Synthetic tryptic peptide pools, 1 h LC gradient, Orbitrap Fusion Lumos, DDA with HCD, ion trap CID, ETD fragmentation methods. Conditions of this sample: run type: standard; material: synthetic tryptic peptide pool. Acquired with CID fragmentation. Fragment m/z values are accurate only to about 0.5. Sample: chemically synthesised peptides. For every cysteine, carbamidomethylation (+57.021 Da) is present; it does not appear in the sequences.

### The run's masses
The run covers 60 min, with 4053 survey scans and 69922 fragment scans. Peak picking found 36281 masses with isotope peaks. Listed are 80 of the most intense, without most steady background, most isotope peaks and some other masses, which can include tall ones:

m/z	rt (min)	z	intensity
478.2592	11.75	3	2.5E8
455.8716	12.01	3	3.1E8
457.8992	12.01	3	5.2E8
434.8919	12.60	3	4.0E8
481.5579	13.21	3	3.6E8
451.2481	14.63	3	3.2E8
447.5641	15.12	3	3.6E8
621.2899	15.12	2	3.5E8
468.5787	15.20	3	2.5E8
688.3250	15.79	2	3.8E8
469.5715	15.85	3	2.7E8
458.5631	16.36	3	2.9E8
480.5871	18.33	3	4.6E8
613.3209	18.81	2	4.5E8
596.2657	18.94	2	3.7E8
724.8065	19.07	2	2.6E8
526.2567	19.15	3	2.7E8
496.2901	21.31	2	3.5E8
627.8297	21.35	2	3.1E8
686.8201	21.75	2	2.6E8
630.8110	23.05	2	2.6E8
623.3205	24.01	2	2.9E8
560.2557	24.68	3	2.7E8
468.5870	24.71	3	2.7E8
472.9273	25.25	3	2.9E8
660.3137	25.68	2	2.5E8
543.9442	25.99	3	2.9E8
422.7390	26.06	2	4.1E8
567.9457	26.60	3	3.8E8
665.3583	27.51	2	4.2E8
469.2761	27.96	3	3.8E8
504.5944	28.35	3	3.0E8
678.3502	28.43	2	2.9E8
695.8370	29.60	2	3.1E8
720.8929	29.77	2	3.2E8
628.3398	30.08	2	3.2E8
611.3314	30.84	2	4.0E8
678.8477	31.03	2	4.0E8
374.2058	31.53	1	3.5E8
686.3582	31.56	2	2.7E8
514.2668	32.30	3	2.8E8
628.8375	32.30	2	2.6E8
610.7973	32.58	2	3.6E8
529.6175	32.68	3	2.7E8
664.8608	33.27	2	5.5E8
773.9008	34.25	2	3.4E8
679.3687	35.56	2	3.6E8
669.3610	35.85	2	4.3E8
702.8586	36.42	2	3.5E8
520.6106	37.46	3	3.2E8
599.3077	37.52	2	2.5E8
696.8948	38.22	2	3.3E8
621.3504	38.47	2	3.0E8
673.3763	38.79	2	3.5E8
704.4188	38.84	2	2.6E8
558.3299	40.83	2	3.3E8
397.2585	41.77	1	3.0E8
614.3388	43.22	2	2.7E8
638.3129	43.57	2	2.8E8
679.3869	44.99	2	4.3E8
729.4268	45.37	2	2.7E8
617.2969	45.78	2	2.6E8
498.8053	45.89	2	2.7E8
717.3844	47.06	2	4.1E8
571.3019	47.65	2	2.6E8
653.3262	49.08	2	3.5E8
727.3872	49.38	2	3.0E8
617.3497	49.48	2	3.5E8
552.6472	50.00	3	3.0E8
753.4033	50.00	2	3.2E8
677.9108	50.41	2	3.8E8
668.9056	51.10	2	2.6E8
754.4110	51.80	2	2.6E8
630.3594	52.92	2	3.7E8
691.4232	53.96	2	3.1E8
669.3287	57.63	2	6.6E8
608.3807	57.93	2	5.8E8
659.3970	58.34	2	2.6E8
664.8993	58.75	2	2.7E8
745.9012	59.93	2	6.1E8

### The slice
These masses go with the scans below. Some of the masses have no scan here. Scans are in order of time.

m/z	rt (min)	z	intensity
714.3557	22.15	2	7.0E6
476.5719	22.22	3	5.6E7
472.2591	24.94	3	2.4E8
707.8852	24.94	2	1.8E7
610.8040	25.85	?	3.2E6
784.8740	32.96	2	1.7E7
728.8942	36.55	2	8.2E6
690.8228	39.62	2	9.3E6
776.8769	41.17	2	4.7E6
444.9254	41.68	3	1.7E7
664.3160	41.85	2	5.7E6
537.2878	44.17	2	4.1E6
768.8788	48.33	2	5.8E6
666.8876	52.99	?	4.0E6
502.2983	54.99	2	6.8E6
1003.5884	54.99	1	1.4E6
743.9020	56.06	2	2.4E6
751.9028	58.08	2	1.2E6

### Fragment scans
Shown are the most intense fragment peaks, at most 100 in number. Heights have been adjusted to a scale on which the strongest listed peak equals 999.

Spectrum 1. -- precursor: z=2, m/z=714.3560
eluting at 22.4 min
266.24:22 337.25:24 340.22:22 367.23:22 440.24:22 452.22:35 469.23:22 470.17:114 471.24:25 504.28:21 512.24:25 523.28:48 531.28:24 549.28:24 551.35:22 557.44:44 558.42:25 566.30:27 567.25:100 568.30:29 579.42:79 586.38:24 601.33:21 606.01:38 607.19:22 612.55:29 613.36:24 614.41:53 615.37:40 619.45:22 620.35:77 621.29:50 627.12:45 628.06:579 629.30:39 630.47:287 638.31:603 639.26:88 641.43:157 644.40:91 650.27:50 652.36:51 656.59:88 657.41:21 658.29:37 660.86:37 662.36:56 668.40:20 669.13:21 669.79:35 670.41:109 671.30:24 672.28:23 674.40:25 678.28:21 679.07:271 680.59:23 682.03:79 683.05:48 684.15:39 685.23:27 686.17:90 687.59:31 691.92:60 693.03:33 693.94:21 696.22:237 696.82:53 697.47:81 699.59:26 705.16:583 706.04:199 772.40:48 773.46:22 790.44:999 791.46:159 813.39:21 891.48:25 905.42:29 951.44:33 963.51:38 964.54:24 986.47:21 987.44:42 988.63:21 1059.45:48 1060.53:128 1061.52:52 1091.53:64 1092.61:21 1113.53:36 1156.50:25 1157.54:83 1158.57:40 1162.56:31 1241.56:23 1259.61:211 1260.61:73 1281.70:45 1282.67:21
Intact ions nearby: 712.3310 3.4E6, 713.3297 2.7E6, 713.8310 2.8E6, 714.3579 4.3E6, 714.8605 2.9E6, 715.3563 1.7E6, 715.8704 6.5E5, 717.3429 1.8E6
Ion assignments: [(790.44, "y6+"), (905.42, "y7+ +D"), (1091.53, "y9+ +GE"), (1162.56, "y10+ +A"), (1259.61, "y11+ +P"), (630.47, "y11++"), (679.07, "y12++ +P"), (266.24, "b3+ +APP"), (337.25, "b4+ +A"), (523.28, "b6+ +GE"), (638.31, "b7+ +D"), (891.48, "b9+ +PR"), (1281.70, "b12+ +QFD"), (641.43, "b12++"), (772.40, "y6-H2O+"), (620.35, "b7-H2O+"), (705.16, "precursor-H2O++"), (639.26, "b7+ isotope"), (791.46, "y6+ isotope"), (1092.61, "y9+ isotope"), (1260.61, "y11+ isotope"), (1282.67, "b12+ isotope")]
Call: APPAGEDPRQFDK
Posterior probability: 99%

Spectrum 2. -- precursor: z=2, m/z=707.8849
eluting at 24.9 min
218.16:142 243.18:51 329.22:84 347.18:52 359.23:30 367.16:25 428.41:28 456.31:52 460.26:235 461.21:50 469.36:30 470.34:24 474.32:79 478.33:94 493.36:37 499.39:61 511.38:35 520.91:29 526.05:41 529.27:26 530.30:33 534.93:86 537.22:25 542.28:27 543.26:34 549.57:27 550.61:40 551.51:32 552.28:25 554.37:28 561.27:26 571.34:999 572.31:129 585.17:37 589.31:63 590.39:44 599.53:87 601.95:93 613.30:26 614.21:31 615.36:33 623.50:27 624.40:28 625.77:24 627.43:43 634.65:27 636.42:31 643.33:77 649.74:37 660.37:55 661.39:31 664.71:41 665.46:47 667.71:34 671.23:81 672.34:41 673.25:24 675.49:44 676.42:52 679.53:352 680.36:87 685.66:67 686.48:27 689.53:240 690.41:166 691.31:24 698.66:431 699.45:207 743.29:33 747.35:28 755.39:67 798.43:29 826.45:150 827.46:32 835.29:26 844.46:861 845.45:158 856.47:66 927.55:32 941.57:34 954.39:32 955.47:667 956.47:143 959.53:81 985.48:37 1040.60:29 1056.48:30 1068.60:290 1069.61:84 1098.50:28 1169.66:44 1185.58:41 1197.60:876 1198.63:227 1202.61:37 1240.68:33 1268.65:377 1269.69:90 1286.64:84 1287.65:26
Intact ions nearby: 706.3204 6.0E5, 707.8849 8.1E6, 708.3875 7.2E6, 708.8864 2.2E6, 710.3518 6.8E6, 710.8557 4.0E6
Ion assignments: [(218.16, "y2+ +AK"), (347.18, "y3+ +E"), (460.26, "y4+ +L"), (589.31, "y5+ +E"), (660.37, "y6+ +A"), (747.35, "y7+ +S"), (844.46, "y8+ +P"), (959.53, "y9+ +D"), (1202.61, "y11+ +SR"), (601.95, "y11++"), (456.31, "b4+"), (571.34, "b5+ +D"), (755.39, "b7+ +PS"), (826.45, "b8+ +A"), (955.47, "b9+ +E"), (478.33, "b9++"), (1068.60, "b10+ +L"), (534.93, "b10++"), (1197.60, "b11+ +E"), (599.53, "b11++"), (1268.65, "b12+ +A"), (329.22, "y3-H2O+"), (643.33, "y6-NH3+"), (1185.58, "y11-NH3+"), (554.37, "b5-NH3+"), (543.26, "a5+"), (798.43, "a8+"), (1040.60, "a10+"), (1169.66, "a11+"), (1240.68, "a12+"), (698.66, "precursor-H2O++"), (461.21, "y4+ isotope"), (661.39, "y6+ isotope"), (845.45, "y8+ isotope"), (956.47, "b9+ isotope"), (1069.61, "b10+ isotope"), (1198.63, "b11+ isotope"), (1269.69, "b12+ isotope")]
Call: VLSRDPSAELEAK
Posterior probability: 99%

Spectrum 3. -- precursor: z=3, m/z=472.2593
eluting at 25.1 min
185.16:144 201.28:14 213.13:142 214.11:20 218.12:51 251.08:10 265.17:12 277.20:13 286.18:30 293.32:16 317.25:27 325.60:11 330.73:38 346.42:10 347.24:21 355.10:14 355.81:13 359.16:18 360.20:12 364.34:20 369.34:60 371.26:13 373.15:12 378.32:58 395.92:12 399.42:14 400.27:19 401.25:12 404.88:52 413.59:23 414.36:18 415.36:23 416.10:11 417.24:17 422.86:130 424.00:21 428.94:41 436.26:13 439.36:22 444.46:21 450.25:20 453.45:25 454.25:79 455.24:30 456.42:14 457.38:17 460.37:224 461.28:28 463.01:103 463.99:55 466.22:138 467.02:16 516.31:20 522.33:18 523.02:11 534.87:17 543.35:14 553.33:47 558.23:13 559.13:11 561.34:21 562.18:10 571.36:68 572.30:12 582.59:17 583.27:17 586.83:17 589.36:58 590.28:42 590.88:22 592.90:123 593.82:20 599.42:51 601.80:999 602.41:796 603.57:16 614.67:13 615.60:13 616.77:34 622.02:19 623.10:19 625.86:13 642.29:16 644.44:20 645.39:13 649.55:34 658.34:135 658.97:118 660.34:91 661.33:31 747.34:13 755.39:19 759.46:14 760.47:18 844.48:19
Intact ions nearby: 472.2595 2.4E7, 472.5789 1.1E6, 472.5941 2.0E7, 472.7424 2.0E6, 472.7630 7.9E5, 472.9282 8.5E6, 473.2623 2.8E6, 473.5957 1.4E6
The same neutral mass as scan 2, at another charge and at about the same time. Shared peaks include scan 2's b11++, y2+, y3+, y4+, y5+, y6+ and y11++.
Ion assignments: [(218.12, "y2+ +AK"), (347.24, "y3+ +E"), (460.37, "y4+ +L"), (589.36, "y5+ +E"), (660.34, "y6+ +A"), (330.73, "y6++"), (422.86, "y8++ +PS"), (601.80, "y11++ +SRD"), (658.34, "y12++ +L"), (213.13, "b2+ +VL"), (378.32, "b7++"), (599.42, "b11++"), (592.90, "y11-H2O++"), (553.33, "b5-H2O+"), (185.16, "a2+"), (466.22, "precursor-H2O+++"), (461.28, "y4+ isotope"), (661.33, "y6+ isotope")]
Call: VLSRDPSAELEAK
Posterior probability: 99%

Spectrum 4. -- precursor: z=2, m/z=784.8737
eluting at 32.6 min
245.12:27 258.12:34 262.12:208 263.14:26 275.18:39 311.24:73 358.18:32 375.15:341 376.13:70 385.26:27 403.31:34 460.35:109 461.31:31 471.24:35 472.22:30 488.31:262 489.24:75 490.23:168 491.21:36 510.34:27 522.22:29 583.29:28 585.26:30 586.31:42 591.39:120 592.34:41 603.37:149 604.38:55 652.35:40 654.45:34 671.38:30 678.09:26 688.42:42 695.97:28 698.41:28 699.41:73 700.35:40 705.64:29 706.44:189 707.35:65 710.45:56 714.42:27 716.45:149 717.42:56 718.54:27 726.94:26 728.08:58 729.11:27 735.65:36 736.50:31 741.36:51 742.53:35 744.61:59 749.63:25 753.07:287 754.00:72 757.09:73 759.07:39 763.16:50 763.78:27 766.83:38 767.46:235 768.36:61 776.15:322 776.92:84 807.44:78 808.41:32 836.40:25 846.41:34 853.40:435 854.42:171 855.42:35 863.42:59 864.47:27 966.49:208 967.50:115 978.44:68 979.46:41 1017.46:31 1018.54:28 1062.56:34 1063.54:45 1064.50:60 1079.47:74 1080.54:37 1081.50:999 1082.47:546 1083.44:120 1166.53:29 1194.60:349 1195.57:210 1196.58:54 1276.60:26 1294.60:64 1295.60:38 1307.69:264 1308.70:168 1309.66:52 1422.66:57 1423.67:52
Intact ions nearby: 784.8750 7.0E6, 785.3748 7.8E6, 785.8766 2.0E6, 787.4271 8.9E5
Ion assignments: [(275.18, "y2+ +QK"), (403.31, "y3+ +Q"), (490.23, "y4+ +S"), (591.39, "y5+ +T"), (706.44, "y6+ +D"), (853.40, "y7+ +M[+15.9949]"), (966.49, "y8+ +I"), (1081.50, "y9+ +D"), (1194.60, "y10+ +I"), (1307.69, "y11+ +L"), (262.12, "b2+ +NM[+15.9949]"), (375.15, "b3+ +L"), (488.31, "b4+ +I"), (603.37, "b5+ +D"), (716.45, "b6+ +I"), (863.42, "b7+ +M[+15.9949]"), (978.44, "b8+ +D"), (1079.47, "b9+ +T"), (1166.53, "b10+ +S"), (1294.60, "b11+ +Q"), (1422.66, "b12+ +Q"), (385.26, "y3-H2O+"), (836.40, "y7-NH3+"), (1063.54, "y9-H2O+"), (1064.50, "y9-NH3+"), (245.12, "b2-NH3+"), (358.18, "b3-NH3+"), (471.24, "b4-NH3+"), (585.26, "b5-H2O+"), (586.31, "b5-NH3+"), (698.41, "b6-H2O+"), (699.41, "b6-NH3+"), (846.41, "b7-NH3+"), (1062.56, "b9-NH3+"), (1276.60, "b11-H2O+"), (460.35, "a4+"), (776.15, "precursor-H2O++"), (376.13, "b3+ isotope"), (489.24, "b4+ isotope"), (491.21, "y4+ isotope"), (592.34, "y5+ isotope"), (604.38, "b5+ isotope"), (700.35, "b6-NH3+ isotope"), (707.35, "y6+ isotope"), (717.42, "b6+ isotope"), (854.42, "y7+ isotope"), (864.47, "b7+ isotope"), (967.50, "y8+ isotope"), (979.46, "b8+ isotope"), (1080.54, "b9+ isotope"), (1082.47, "y9+ isotope"), (1195.57, "y10+ isotope"), (1295.60, "b11+ isotope"), (1308.70, "y11+ isotope"), (1423.67, "b12+ isotope")]
Call: NM[+15.9949]LIDIM[+15.9949]DTSQQK
Posterior probability: 99%

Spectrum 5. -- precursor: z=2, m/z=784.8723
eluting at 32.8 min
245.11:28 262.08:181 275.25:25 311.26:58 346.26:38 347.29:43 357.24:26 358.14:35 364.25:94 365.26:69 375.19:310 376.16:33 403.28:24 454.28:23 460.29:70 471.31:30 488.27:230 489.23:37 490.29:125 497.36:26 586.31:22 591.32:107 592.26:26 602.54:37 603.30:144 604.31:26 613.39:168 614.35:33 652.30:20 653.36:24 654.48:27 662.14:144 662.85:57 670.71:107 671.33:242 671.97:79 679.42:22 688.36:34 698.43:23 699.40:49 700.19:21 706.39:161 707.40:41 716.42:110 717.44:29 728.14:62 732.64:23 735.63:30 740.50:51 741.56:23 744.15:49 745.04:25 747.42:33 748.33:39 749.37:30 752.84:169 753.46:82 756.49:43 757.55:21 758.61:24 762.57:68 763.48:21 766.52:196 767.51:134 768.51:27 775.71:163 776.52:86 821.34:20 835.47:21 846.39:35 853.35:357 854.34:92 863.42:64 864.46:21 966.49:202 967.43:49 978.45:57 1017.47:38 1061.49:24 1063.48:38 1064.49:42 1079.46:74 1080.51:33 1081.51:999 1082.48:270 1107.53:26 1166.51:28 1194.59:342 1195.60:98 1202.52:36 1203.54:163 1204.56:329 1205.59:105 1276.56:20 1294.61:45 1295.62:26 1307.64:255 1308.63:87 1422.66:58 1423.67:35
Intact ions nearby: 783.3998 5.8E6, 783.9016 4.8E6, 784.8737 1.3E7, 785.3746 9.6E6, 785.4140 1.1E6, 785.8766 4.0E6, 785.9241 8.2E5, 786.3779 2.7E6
Same precursor as scan 4 and at about the same time. Recurring here: that scan's y4+, y5+, y6+, y7+, y8+, y9+, y10+ and y11+.
Ion assignments: [(275.25, "y2+ +QK"), (403.28, "y3+ +Q"), (490.29, "y4+ +S"), (591.32, "y5+ +T"), (706.39, "y6+ +D"), (853.35, "y7+ +M[+15.9949]"), (966.49, "y8+ +I"), (1081.51, "y9+ +D"), (1194.59, "y10+ +I"), (1307.64, "y11+ +L"), (262.08, "b2+ +NM[+15.9949]"), (375.19, "b3+ +L"), (488.27, "b4+ +I"), (603.30, "b5+ +D"), (716.42, "b6+ +I"), (863.42, "b7+ +M[+15.9949]"), (978.45, "b8+ +D"), (1079.46, "b9+ +T"), (1166.51, "b10+ +S"), (1294.61, "b11+ +Q"), (1422.66, "b12+ +Q"), (1063.48, "y9-H2O+"), (1064.49, "y9-NH3+"), (245.11, "b2-NH3+"), (357.24, "b3-H2O+"), (358.14, "b3-NH3+"), (471.31, "b4-NH3+"), (586.31, "b5-NH3+"), (698.43, "b6-H2O+"), (699.40, "b6-NH3+"), (846.39, "b7-NH3+"), (1061.49, "b9-H2O+"), (1276.56, "b11-H2O+"), (347.29, "a3+"), (460.29, "a4+"), (775.71, "precursor-H2O++"), (376.16, "b3+ isotope"), (489.23, "b4+ isotope"), (592.26, "y5+ isotope"), (604.31, "b5+ isotope"), (707.40, "y6+ isotope"), (717.44, "b6+ isotope"), (854.34, "y7+ isotope"), (864.46, "b7+ isotope"), (967.43, "y8+ isotope"), (1080.51, "b9+ isotope"), (1082.48, "y9+ isotope"), (1195.60, "y10+ isotope"), (1295.62, "b11+ isotope"), (1308.63, "y11+ isotope"), (1423.67, "b12+ isotope")]
Call: NM[+15.9949]LIDIM[+15.9949]DTSQQK
Posterior probability: 99%

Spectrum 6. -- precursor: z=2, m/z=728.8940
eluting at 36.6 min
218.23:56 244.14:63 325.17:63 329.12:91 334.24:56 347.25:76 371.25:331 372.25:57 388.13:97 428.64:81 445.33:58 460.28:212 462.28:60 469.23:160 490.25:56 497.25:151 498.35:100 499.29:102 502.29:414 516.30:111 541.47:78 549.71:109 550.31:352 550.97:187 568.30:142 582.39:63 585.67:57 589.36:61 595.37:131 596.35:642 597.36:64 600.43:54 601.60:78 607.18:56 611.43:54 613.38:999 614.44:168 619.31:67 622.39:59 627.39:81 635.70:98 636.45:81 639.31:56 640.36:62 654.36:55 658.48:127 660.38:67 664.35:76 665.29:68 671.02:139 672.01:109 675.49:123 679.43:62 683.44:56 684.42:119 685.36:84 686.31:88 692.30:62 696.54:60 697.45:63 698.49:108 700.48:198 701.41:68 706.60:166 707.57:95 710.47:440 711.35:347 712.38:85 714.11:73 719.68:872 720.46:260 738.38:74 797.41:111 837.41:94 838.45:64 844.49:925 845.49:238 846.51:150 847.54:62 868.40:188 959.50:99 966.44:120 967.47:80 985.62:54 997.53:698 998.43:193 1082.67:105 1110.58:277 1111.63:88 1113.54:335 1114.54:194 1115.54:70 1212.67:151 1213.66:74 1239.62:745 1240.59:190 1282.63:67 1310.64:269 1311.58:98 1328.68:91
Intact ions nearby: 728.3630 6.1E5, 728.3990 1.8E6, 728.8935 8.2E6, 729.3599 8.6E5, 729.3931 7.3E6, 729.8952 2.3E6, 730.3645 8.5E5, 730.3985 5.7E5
Compared with scan 3, this peptide measures about 42.02 Da heavier. The peaks in common include scan 3's y2+, y3+, y4+, y5+, y6+ and y12++.
Ion assignments: [(218.23, "y2+ +AK"), (347.25, "y3+ +E"), (460.28, "y4+ +L"), (589.36, "y5+ +E"), (660.38, "y6+ +A"), (844.49, "y8+ +PS"), (959.50, "y9+ +D"), (658.48, "y12++ +LSR"), (498.35, "b4+"), (613.38, "b5+ +D"), (710.47, "b6+ +P"), (797.41, "b7+ +S"), (868.40, "b8+ +A"), (997.53, "b9+ +E"), (499.29, "b9++"), (1110.58, "b10+ +L"), (1239.62, "b11+ +E"), (1310.64, "b12+ +A"), (325.17, "b3-NH3+"), (595.37, "b5-H2O+"), (596.35, "b5-NH3+"), (692.30, "b6-H2O+"), (1282.63, "a12+"), (719.68, "precursor-H2O++"), (597.36, "b5-NH3+ isotope"), (614.44, "b5+ isotope"), (845.49, "y8+ isotope"), (998.43, "b9+ isotope"), (1111.63, "b10+ isotope"), (1240.59, "b11+ isotope"), (1311.58, "b12+ isotope")]
Call: [+42.0106]-VLSRDPSAELEAK
Posterior probability: 85%

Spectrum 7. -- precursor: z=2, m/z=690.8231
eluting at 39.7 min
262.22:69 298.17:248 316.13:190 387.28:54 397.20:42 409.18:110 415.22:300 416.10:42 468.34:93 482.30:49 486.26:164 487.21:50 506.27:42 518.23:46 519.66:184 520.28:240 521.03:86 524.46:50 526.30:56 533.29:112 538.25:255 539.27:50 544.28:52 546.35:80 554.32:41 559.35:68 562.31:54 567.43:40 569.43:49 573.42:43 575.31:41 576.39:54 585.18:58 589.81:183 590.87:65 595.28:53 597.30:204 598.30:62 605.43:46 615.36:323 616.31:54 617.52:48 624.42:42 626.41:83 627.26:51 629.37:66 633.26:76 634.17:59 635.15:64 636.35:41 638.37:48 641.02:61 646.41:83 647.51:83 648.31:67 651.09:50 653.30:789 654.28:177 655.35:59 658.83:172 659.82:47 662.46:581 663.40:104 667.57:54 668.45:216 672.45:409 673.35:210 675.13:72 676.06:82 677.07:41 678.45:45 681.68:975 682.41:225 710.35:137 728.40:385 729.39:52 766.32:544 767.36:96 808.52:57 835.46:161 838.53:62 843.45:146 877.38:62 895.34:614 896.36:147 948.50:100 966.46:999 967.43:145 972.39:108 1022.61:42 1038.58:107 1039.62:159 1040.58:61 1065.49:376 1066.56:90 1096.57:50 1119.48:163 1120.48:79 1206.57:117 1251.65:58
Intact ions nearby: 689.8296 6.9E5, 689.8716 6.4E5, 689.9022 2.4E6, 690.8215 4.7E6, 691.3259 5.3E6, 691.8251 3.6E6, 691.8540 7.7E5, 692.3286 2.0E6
Ion assignments: [(538.25, "y4+"), (653.30, "y5+ +D"), (766.32, "y6+ +L"), (895.34, "y7+ +E"), (966.46, "y8+ +A"), (1065.49, "y9+ +V"), (533.29, "y9++"), (589.81, "y10++ +I"), (316.13, "b3+ +DSI"), (415.22, "b4+ +V"), (486.26, "b5+ +A"), (615.36, "b6+ +E"), (728.40, "b7+ +L"), (843.45, "b8+ +D"), (520.28, "y4-H2O+"), (877.38, "y7-H2O+"), (298.17, "b3-H2O+"), (397.20, "b4-H2O+"), (468.34, "b5-H2O+"), (597.30, "b6-H2O+"), (710.35, "b7-H2O+"), (387.28, "a4+"), (681.68, "precursor-H2O++"), (416.10, "b4+ isotope"), (487.21, "b5+ isotope"), (539.27, "y4+ isotope"), (598.30, "b6-H2O+ isotope"), (616.31, "b6+ isotope"), (654.28, "y5+ isotope"), (729.39, "b7+ isotope"), (767.36, "y6+ isotope"), (896.36, "y7+ isotope"), (967.43, "y8+ isotope"), (1066.56, "y9+ isotope")]
Call: DSIVAELDREM[+15.9949]S
Posterior probability: 99%

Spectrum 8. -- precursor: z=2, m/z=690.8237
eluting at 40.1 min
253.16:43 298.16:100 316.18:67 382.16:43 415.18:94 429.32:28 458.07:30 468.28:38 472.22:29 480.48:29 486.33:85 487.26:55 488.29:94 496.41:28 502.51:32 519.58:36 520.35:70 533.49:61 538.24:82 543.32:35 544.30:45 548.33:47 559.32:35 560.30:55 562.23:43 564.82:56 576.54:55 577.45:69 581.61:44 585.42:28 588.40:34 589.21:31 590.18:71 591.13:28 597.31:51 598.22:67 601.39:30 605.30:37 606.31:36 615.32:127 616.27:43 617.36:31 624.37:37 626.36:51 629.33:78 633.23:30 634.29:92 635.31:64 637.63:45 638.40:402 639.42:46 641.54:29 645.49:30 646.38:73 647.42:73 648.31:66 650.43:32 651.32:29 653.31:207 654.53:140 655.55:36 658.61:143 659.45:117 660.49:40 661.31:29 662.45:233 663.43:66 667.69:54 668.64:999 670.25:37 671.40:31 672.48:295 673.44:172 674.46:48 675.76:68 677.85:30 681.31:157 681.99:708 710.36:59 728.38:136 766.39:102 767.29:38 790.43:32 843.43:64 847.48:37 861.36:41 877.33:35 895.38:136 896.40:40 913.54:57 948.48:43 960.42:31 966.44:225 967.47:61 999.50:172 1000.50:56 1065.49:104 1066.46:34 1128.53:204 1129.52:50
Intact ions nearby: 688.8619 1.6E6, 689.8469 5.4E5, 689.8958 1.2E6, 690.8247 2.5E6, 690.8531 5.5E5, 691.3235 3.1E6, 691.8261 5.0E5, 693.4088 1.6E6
The same precursor as scan 7 and at about the same time. The peaks in common include scan 7's b7+, b8+, y4+, y5+, y6+, y7+, y8+ and y9+.
Ion assignments: [(253.16, "y2+ +M[+15.9949]S"), (382.16, "y3+ +E"), (538.24, "y4+ +R"), (653.31, "y5+ +D"), (766.39, "y6+ +L"), (895.38, "y7+ +E"), (966.44, "y8+ +A"), (1065.49, "y9+ +V"), (316.18, "b3+ +DSI"), (415.18, "b4+ +V"), (486.33, "b5+ +A"), (615.32, "b6+ +E"), (728.38, "b7+ +L"), (843.43, "b8+ +D"), (999.50, "b9+ +R"), (1128.53, "b10+ +E"), (638.40, "b11++ +M[+15.9949]"), (948.48, "y8-H2O+"), (298.16, "b3-H2O+"), (468.28, "b5-H2O+"), (597.31, "b6-H2O+"), (710.36, "b7-H2O+"), (681.99, "precursor-H2O++"), (616.27, "b6+ isotope"), (767.29, "y6+ isotope"), (896.40, "y7+ isotope"), (967.47, "y8+ isotope"), (1000.50, "b9+ isotope"), (1066.46, "y9+ isotope"), (1129.52, "b10+ isotope")]
Call: DSIVAELDREM[+15.9949]S
Posterior probability: 99%

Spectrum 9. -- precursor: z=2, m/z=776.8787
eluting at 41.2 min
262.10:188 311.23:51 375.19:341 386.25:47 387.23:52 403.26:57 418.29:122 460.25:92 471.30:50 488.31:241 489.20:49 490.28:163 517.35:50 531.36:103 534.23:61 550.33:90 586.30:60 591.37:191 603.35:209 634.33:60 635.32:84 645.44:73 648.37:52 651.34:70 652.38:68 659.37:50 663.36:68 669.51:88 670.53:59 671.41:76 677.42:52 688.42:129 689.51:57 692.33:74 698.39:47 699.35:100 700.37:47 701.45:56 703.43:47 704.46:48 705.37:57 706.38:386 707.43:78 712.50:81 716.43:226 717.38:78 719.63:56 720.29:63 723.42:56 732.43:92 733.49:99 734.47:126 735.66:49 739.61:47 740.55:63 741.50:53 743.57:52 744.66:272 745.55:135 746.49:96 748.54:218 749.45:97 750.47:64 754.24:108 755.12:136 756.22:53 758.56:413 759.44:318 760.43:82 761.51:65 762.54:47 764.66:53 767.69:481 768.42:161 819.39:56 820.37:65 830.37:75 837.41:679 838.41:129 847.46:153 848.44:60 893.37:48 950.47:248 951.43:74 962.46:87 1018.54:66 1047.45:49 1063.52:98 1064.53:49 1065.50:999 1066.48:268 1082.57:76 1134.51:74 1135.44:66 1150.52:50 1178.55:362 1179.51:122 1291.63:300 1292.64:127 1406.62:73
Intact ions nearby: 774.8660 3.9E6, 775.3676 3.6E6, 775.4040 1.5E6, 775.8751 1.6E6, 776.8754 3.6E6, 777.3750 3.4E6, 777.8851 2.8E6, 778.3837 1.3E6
Relative to scan 5, the neutral mass is about 15.99 Da lighter. Recurring here: scan 5's b3+, b4+, b5+, b6+, y3+, y4+, y5+ and y6+. Moved by the same mass: scan 5's b7+ to 847.46, b8+ to 962.46, b9+ to 1063.52, b10+ to 1150.52, b12+ to 1406.62.
Ion assignments: [(403.26, "y3+ +QQK"), (490.28, "y4+ +S"), (591.37, "y5+ +T"), (706.38, "y6+ +D"), (837.41, "y7+ +M"), (950.47, "y8+ +I"), (1065.50, "y9+ +D"), (1178.55, "y10+ +I"), (1291.63, "y11+ +L"), (262.10, "b2+ +NM[+15.9949]"), (375.19, "b3+ +L"), (488.31, "b4+ +I"), (603.35, "b5+ +D"), (716.43, "b6+ +I"), (847.46, "b7+ +M"), (962.46, "b8+ +D"), (1063.52, "b9+ +T"), (1150.52, "b10+ +S"), (1406.62, "b12+ +QQ"), (386.25, "y3-NH3+"), (820.37, "y7-NH3+"), (1047.45, "y9-H2O+"), (471.30, "b4-NH3+"), (586.30, "b5-NH3+"), (698.39, "b6-H2O+"), (699.35, "b6-NH3+"), (830.37, "b7-NH3+"), (460.25, "a4+"), (688.42, "a6+ or y6-H2O+"), (767.69, "precursor-H2O++"), (489.20, "b4+ isotope"), (700.37, "b6-NH3+ isotope"), (707.43, "y6+ isotope"), (717.38, "b6+ isotope"), (838.41, "y7+ isotope"), (848.44, "b7+ isotope"), (951.43, "y8+ isotope"), (1064.53, "b9+ isotope"), (1066.48, "y9+ isotope"), (1179.51, "y10+ isotope"), (1292.64, "y11+ isotope")]
Call: NM[+15.9949]LIDIMDTSQQK
Posterior probability: 99%

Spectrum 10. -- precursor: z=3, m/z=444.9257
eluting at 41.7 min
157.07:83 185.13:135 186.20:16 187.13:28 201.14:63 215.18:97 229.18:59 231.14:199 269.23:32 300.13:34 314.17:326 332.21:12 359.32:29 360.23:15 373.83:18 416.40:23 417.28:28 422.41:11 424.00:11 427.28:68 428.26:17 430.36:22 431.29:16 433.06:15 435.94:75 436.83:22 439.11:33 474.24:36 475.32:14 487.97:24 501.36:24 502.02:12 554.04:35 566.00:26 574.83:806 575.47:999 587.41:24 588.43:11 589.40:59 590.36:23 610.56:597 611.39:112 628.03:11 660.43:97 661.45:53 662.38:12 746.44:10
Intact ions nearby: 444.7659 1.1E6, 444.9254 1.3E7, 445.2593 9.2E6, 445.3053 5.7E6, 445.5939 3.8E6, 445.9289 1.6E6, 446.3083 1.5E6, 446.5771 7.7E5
Ion assignments: [(359.32, "y3+ +VLK"), (474.24, "y4+ +D"), (587.41, "y5+ +L"), (501.36, "y8++ +REE"), (574.83, "y9++ +F"), (610.56, "y10++ +A"), (185.13, "b2+ +LA"), (430.36, "b7++"), (487.97, "b8++ +D"), (314.17, "b3-H2O+"), (157.07, "a2+"), (439.11, "precursor-H2O+++"), (475.32, "y4+ isotope"), (588.43, "y5+ isotope")]
Call: LAFREELDVLK
Posterior probability: 99%

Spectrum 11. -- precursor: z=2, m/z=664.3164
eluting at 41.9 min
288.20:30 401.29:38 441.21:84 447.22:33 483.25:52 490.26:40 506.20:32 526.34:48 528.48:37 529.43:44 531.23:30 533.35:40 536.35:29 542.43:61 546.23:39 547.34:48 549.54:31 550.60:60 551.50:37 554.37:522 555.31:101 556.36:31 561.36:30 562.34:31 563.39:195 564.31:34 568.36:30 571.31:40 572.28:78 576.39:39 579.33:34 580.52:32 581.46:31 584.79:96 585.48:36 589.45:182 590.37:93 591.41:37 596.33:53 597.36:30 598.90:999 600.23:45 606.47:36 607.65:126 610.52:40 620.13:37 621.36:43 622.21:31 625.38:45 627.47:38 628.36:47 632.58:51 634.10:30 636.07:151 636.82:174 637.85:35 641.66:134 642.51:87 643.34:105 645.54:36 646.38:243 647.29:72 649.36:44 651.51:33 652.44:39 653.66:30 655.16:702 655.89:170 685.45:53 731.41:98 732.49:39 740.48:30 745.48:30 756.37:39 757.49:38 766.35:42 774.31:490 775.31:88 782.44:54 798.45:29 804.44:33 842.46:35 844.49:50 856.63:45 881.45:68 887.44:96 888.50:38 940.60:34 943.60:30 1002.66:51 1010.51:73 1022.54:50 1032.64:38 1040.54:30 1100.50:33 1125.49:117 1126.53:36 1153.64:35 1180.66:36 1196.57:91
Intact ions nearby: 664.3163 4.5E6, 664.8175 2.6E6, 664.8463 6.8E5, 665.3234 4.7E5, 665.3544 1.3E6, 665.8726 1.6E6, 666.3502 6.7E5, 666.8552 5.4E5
Ion assignments: [(447.22, "y4+"), (562.34, "y5+ +D"), (774.31, "y7+ +PD"), (887.44, "y8+ +L"), (1180.66, "y11+ +HGV"), (441.21, "b4+"), (554.37, "b5+ +L"), (766.35, "b7+ +PD"), (881.45, "b8+ +D"), (1010.51, "b9+ +E"), (1125.49, "b10+ +D"), (563.39, "b10++"), (1196.57, "b11+ +A"), (598.90, "b11++"), (756.37, "y7-H2O+"), (536.35, "b5-H2O+"), (526.34, "a5+"), (655.16, "precursor-H2O++"), (555.31, "b5+ isotope"), (775.31, "y7+ isotope"), (888.50, "y8+ isotope"), (1126.53, "b10+ isotope")]
Call: FHGVLPDDEDAL
Posterior probability: 99%

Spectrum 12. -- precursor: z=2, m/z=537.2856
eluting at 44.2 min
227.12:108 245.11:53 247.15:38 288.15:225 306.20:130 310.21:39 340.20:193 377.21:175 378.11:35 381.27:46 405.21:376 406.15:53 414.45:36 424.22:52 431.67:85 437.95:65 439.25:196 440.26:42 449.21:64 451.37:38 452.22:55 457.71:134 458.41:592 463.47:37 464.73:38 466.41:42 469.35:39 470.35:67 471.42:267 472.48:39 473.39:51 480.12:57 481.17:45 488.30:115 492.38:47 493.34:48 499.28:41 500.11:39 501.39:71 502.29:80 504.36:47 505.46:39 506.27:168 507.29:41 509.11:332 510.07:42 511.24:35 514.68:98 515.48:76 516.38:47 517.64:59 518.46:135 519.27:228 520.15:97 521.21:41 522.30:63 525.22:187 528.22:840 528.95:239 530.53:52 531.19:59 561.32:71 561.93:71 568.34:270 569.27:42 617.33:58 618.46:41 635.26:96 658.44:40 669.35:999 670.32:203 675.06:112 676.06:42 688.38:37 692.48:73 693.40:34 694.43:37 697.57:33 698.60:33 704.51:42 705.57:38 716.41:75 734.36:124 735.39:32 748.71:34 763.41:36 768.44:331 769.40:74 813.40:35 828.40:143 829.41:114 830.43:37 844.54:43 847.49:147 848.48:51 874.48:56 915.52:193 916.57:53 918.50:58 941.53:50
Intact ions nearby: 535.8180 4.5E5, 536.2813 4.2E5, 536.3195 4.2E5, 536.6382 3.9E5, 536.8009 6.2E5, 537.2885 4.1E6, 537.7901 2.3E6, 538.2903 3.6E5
Ion assignments: [(227.12, "y2+ +AH"), (340.20, "y3+ +L"), (439.25, "y4+ +V"), (568.34, "y5+ +E"), (669.35, "y6+ +T"), (768.44, "y7+ +V"), (915.52, "y8+ +F"), (458.41, "y8++"), (306.20, "b3+ +ASF"), (405.21, "b4+ +V"), (506.27, "b5+ +T"), (635.26, "b6+ +E"), (734.36, "b7+ +V"), (847.49, "b8+ +L"), (918.50, "b9+ +A"), (288.15, "b3-H2O+"), (488.30, "b5-H2O+"), (617.33, "b6-H2O+"), (716.41, "b7-H2O+"), (377.21, "a4+"), (528.22, "precursor-H2O++"), (406.15, "b4+ isotope"), (440.26, "y4+ isotope"), (507.29, "b5+ isotope"), (569.27, "y5+ isotope"), (670.32, "y6+ isotope"), (735.39, "b7+ isotope"), (769.40, "y7+ isotope"), (848.48, "b8+ isotope"), (916.57, "y8+ isotope")]
Call: ASFVTEVLAH
Posterior probability: 90%

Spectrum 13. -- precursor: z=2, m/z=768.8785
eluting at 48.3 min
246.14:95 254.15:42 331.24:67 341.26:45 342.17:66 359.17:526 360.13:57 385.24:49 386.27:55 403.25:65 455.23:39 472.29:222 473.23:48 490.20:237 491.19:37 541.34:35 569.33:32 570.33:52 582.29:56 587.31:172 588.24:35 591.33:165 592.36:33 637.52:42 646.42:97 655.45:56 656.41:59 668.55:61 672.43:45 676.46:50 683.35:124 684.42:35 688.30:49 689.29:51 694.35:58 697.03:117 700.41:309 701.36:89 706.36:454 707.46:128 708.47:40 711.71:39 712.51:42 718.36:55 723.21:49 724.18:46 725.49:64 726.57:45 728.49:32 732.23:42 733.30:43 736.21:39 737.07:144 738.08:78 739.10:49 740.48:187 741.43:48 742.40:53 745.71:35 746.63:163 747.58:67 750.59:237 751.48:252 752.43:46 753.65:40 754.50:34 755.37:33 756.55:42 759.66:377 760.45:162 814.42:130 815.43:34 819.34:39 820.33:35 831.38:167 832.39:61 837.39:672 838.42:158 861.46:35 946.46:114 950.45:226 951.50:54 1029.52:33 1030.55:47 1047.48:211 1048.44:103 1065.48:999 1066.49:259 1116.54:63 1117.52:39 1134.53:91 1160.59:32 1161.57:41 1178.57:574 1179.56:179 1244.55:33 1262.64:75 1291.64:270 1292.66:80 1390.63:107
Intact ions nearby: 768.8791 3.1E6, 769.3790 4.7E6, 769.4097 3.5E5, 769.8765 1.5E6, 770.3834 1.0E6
Compared with scan 9, the neutral mass is about 16.00 Da lighter. The peaks in common include that scan's y4+, y5+, y6+, y7+, y8+, y9+, y10+ and y11+. Shifted by that mass: that scan's b2+ to 246.14, b3+ to 359.17, b4+ to 472.29, b5+ to 587.31, b6+ to 700.41.
Ion assignments: [(403.25, "y3+ +QQK"), (490.20, "y4+ +S"), (591.33, "y5+ +T"), (706.36, "y6+ +D"), (837.39, "y7+ +M"), (950.45, "y8+ +I"), (1065.48, "y9+ +D"), (1178.57, "y10+ +I"), (1291.64, "y11+ +L"), (646.42, "y11++"), (246.14, "b2+ +NM"), (359.17, "b3+ +L"), (472.29, "b4+ +I"), (587.31, "b5+ +D"), (700.41, "b6+ +I"), (831.38, "b7+ +M"), (946.46, "b8+ +D"), (1047.48, "b9+ +T"), (1134.53, "b10+ +S"), (1262.64, "b11+ +Q"), (1390.63, "b12+ +Q"), (385.24, "y3-H2O+"), (386.27, "y3-NH3+"), (688.30, "y6-H2O+"), (689.29, "y6-NH3+"), (819.34, "y7-H2O+"), (1160.59, "y10-H2O+"), (1161.57, "y10-NH3+"), (341.26, "b3-H2O+"), (342.17, "b3-NH3+"), (455.23, "b4-NH3+"), (569.33, "b5-H2O+"), (570.33, "b5-NH3+"), (683.35, "b6-NH3+"), (814.42, "b7-NH3+"), (1029.52, "b9-H2O+"), (1030.55, "b9-NH3+"), (1116.54, "b10-H2O+"), (1244.55, "b11-H2O+"), (331.24, "a3+"), (759.66, "precursor-H2O++"), (360.13, "b3+ isotope"), (491.19, "y4+ isotope"), (588.24, "b5+ isotope"), (592.36, "y5+ isotope"), (684.42, "b6-NH3+ isotope"), (701.36, "b6+ isotope"), (707.46, "y6+ isotope"), (815.43, "b7-NH3+ isotope"), (832.39, "b7+ isotope"), (838.42, "y7+ isotope"), (951.50, "y8+ isotope"), (1066.49, "y9+ isotope"), (1179.56, "y10+ isotope"), (1292.66, "y11+ isotope")]
Call: NMLIDIMDTSQQK
Posterior probability: 99%

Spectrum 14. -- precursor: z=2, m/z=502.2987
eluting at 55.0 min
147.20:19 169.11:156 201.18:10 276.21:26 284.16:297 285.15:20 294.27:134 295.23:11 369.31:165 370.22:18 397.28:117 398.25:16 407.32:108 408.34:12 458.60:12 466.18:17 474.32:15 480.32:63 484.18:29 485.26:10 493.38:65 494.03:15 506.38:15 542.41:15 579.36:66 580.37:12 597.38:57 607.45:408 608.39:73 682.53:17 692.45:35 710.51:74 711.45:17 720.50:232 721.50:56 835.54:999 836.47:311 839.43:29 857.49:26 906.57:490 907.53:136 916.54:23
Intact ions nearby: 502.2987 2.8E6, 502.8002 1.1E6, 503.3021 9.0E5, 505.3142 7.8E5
Ion assignments: [(147.20, "y1+ +K"), (294.27, "y2+ +F"), (407.32, "y3+ +L"), (607.45, "y5+ +TV"), (720.50, "y6+ +I"), (835.54, "y7+ +D"), (906.57, "y8+ +A"), (169.11, "b2+ +PA"), (284.16, "b3+ +D"), (397.28, "b4+ +I"), (597.38, "b6+ +TV"), (710.51, "b7+ +L"), (857.49, "b8+ +F"), (276.21, "y2-H2O+"), (480.32, "b5-H2O+"), (579.36, "b6-H2O+"), (692.45, "b7-H2O+"), (839.43, "b8-H2O+"), (369.31, "a4+"), (493.38, "precursor-H2O++"), (398.25, "b4+ isotope"), (408.34, "y3+ isotope"), (580.37, "b6-H2O+ isotope"), (608.39, "y5+ isotope"), (711.45, "b7+ isotope"), (721.50, "y6+ isotope"), (836.47, "y7+ isotope"), (907.53, "y8+ isotope")]
Call: PADITVLFK
Posterior probability: 99%

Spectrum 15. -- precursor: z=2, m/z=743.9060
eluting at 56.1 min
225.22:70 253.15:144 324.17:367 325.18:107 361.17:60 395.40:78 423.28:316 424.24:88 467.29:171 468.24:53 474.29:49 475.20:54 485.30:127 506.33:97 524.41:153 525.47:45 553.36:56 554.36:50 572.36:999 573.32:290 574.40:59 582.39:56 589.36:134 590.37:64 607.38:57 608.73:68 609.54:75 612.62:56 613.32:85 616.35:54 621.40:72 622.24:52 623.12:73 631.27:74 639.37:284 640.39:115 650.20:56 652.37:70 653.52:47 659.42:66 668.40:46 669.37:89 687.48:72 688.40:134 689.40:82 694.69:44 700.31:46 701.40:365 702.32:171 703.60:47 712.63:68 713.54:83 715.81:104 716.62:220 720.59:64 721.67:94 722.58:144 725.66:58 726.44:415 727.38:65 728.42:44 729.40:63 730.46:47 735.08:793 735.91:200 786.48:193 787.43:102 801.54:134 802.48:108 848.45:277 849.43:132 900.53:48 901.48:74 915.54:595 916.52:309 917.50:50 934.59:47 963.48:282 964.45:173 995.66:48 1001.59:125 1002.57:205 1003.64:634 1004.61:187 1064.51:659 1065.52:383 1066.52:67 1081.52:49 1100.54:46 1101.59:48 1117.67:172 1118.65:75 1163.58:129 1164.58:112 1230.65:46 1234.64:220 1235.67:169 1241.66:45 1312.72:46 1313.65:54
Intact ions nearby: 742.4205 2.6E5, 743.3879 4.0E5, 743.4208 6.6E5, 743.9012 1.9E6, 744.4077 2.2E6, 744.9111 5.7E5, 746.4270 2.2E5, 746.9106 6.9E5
Ion assignments: [(475.20, "y4+"), (572.36, "y5+ +P"), (701.40, "y6+ +E"), (848.45, "y7+ +F"), (963.48, "y8+ +D"), (1064.51, "y9+ +T"), (1163.58, "y10+ +V"), (582.39, "y10++"), (1234.64, "y11+ +A"), (253.15, "b2+ +[+26.0157]-IL"), (324.17, "b3+ +A"), (423.28, "b4+ +V"), (524.41, "b5+ +T"), (639.37, "b6+ +D"), (786.48, "b7+ +F"), (915.54, "b8+ +E"), (1241.66, "b11+ +PTQ"), (1312.72, "b12+ +A"), (506.33, "b5-H2O+"), (621.40, "b6-H2O+"), (225.22, "a2+"), (395.40, "a4+"), (735.08, "precursor-H2O++"), (424.24, "b4+ isotope"), (525.47, "b5+ isotope"), (573.32, "y5+ isotope"), (640.39, "b6+ isotope"), (702.32, "y6+ isotope"), (787.43, "b7+ isotope"), (849.43, "y7+ isotope"), (916.52, "b8+ isotope"), (964.45, "y8+ isotope"), (1065.52, "y9+ isotope"), (1164.58, "y10+ isotope"), (1235.67, "y11+ isotope")]
Call: [+26.0157]-ILAVTDFEPTQAR
Posterior probability: 90%

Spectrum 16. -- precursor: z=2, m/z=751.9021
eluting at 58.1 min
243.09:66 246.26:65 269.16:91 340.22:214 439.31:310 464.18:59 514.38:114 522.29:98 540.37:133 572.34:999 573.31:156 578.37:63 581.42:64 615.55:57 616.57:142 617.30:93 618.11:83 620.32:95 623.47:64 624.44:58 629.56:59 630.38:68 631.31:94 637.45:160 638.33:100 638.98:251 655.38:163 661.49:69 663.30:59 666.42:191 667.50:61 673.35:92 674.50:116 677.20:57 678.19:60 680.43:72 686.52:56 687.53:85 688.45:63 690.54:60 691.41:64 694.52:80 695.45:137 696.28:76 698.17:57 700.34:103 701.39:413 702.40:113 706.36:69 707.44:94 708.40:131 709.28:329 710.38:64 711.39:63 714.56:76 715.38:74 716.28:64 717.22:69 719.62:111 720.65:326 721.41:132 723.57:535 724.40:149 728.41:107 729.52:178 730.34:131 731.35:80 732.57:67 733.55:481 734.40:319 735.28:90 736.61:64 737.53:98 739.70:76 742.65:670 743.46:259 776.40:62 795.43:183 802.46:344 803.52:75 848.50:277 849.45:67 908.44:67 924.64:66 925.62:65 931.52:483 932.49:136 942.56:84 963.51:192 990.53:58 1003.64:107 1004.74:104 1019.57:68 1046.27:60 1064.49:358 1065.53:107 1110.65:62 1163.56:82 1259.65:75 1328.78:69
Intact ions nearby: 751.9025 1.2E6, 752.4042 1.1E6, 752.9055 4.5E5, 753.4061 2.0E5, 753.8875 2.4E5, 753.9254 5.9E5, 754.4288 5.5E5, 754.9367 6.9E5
Compared with scan 15, this peptide measures about 15.99 Da heavier. The peaks in common include that scan's y5+, y6+, y7+, y8+, y9+ and y10+. Shifted by that mass: that scan's b2+ to 269.16, b3+ to 340.22, b4+ to 439.31, b5+ to 540.37, b6+ to 655.38.
Ion assignments: [(246.26, "y2+ +AR"), (572.34, "y5+ +PTQ"), (701.39, "y6+ +E"), (848.50, "y7+ +F"), (963.51, "y8+ +D"), (1064.49, "y9+ +T"), (1163.56, "y10+ +V"), (674.50, "y12++ +LA"), (269.16, "b2+ +[+42.0106]-IL"), (340.22, "b3+ +A"), (439.31, "b4+ +V"), (540.37, "b5+ +T"), (655.38, "b6+ +D"), (802.46, "b7+ +F"), (931.52, "b8+ +E"), (1328.78, "b12+"), (522.29, "b5-H2O+"), (637.45, "b6-H2O+"), (742.65, "precursor-H2O++"), (573.31, "y5+ isotope"), (702.40, "y6+ isotope"), (803.52, "b7+ isotope"), (849.45, "y7+ isotope"), (932.49, "b8+ isotope"), (1065.53, "y9+ isotope")]
Call: [+42.0106]-ILAVTDFEPTQAR
Posterior probability: 85%

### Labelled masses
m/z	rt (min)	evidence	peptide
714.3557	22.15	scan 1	APPAGEDPRQFDK
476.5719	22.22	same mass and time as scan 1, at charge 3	APPAGEDPRQFDK
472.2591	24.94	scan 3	VLSRDPSAELEAK
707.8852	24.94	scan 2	VLSRDPSAELEAK
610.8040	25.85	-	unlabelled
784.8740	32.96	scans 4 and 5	NM[+15.9949]LIDIM[+15.9949]DTSQQK
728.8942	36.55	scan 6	[+42.0106]-VLSRDPSAELEAK
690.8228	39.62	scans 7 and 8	DSIVAELDREM[+15.9949]S
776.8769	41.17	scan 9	NM[+15.9949]LIDIMDTSQQK
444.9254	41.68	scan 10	LAFREELDVLK
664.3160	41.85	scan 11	FHGVLPDDEDAL
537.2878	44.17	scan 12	ASFVTEVLAH
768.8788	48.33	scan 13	NMLIDIMDTSQQK
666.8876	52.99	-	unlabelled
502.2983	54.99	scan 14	PADITVLFK
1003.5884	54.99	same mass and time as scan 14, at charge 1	PADITVLFK
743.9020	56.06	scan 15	[+26.0157]-ILAVTDFEPTQAR
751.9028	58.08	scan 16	[+42.0106]-ILAVTDFEPTQAR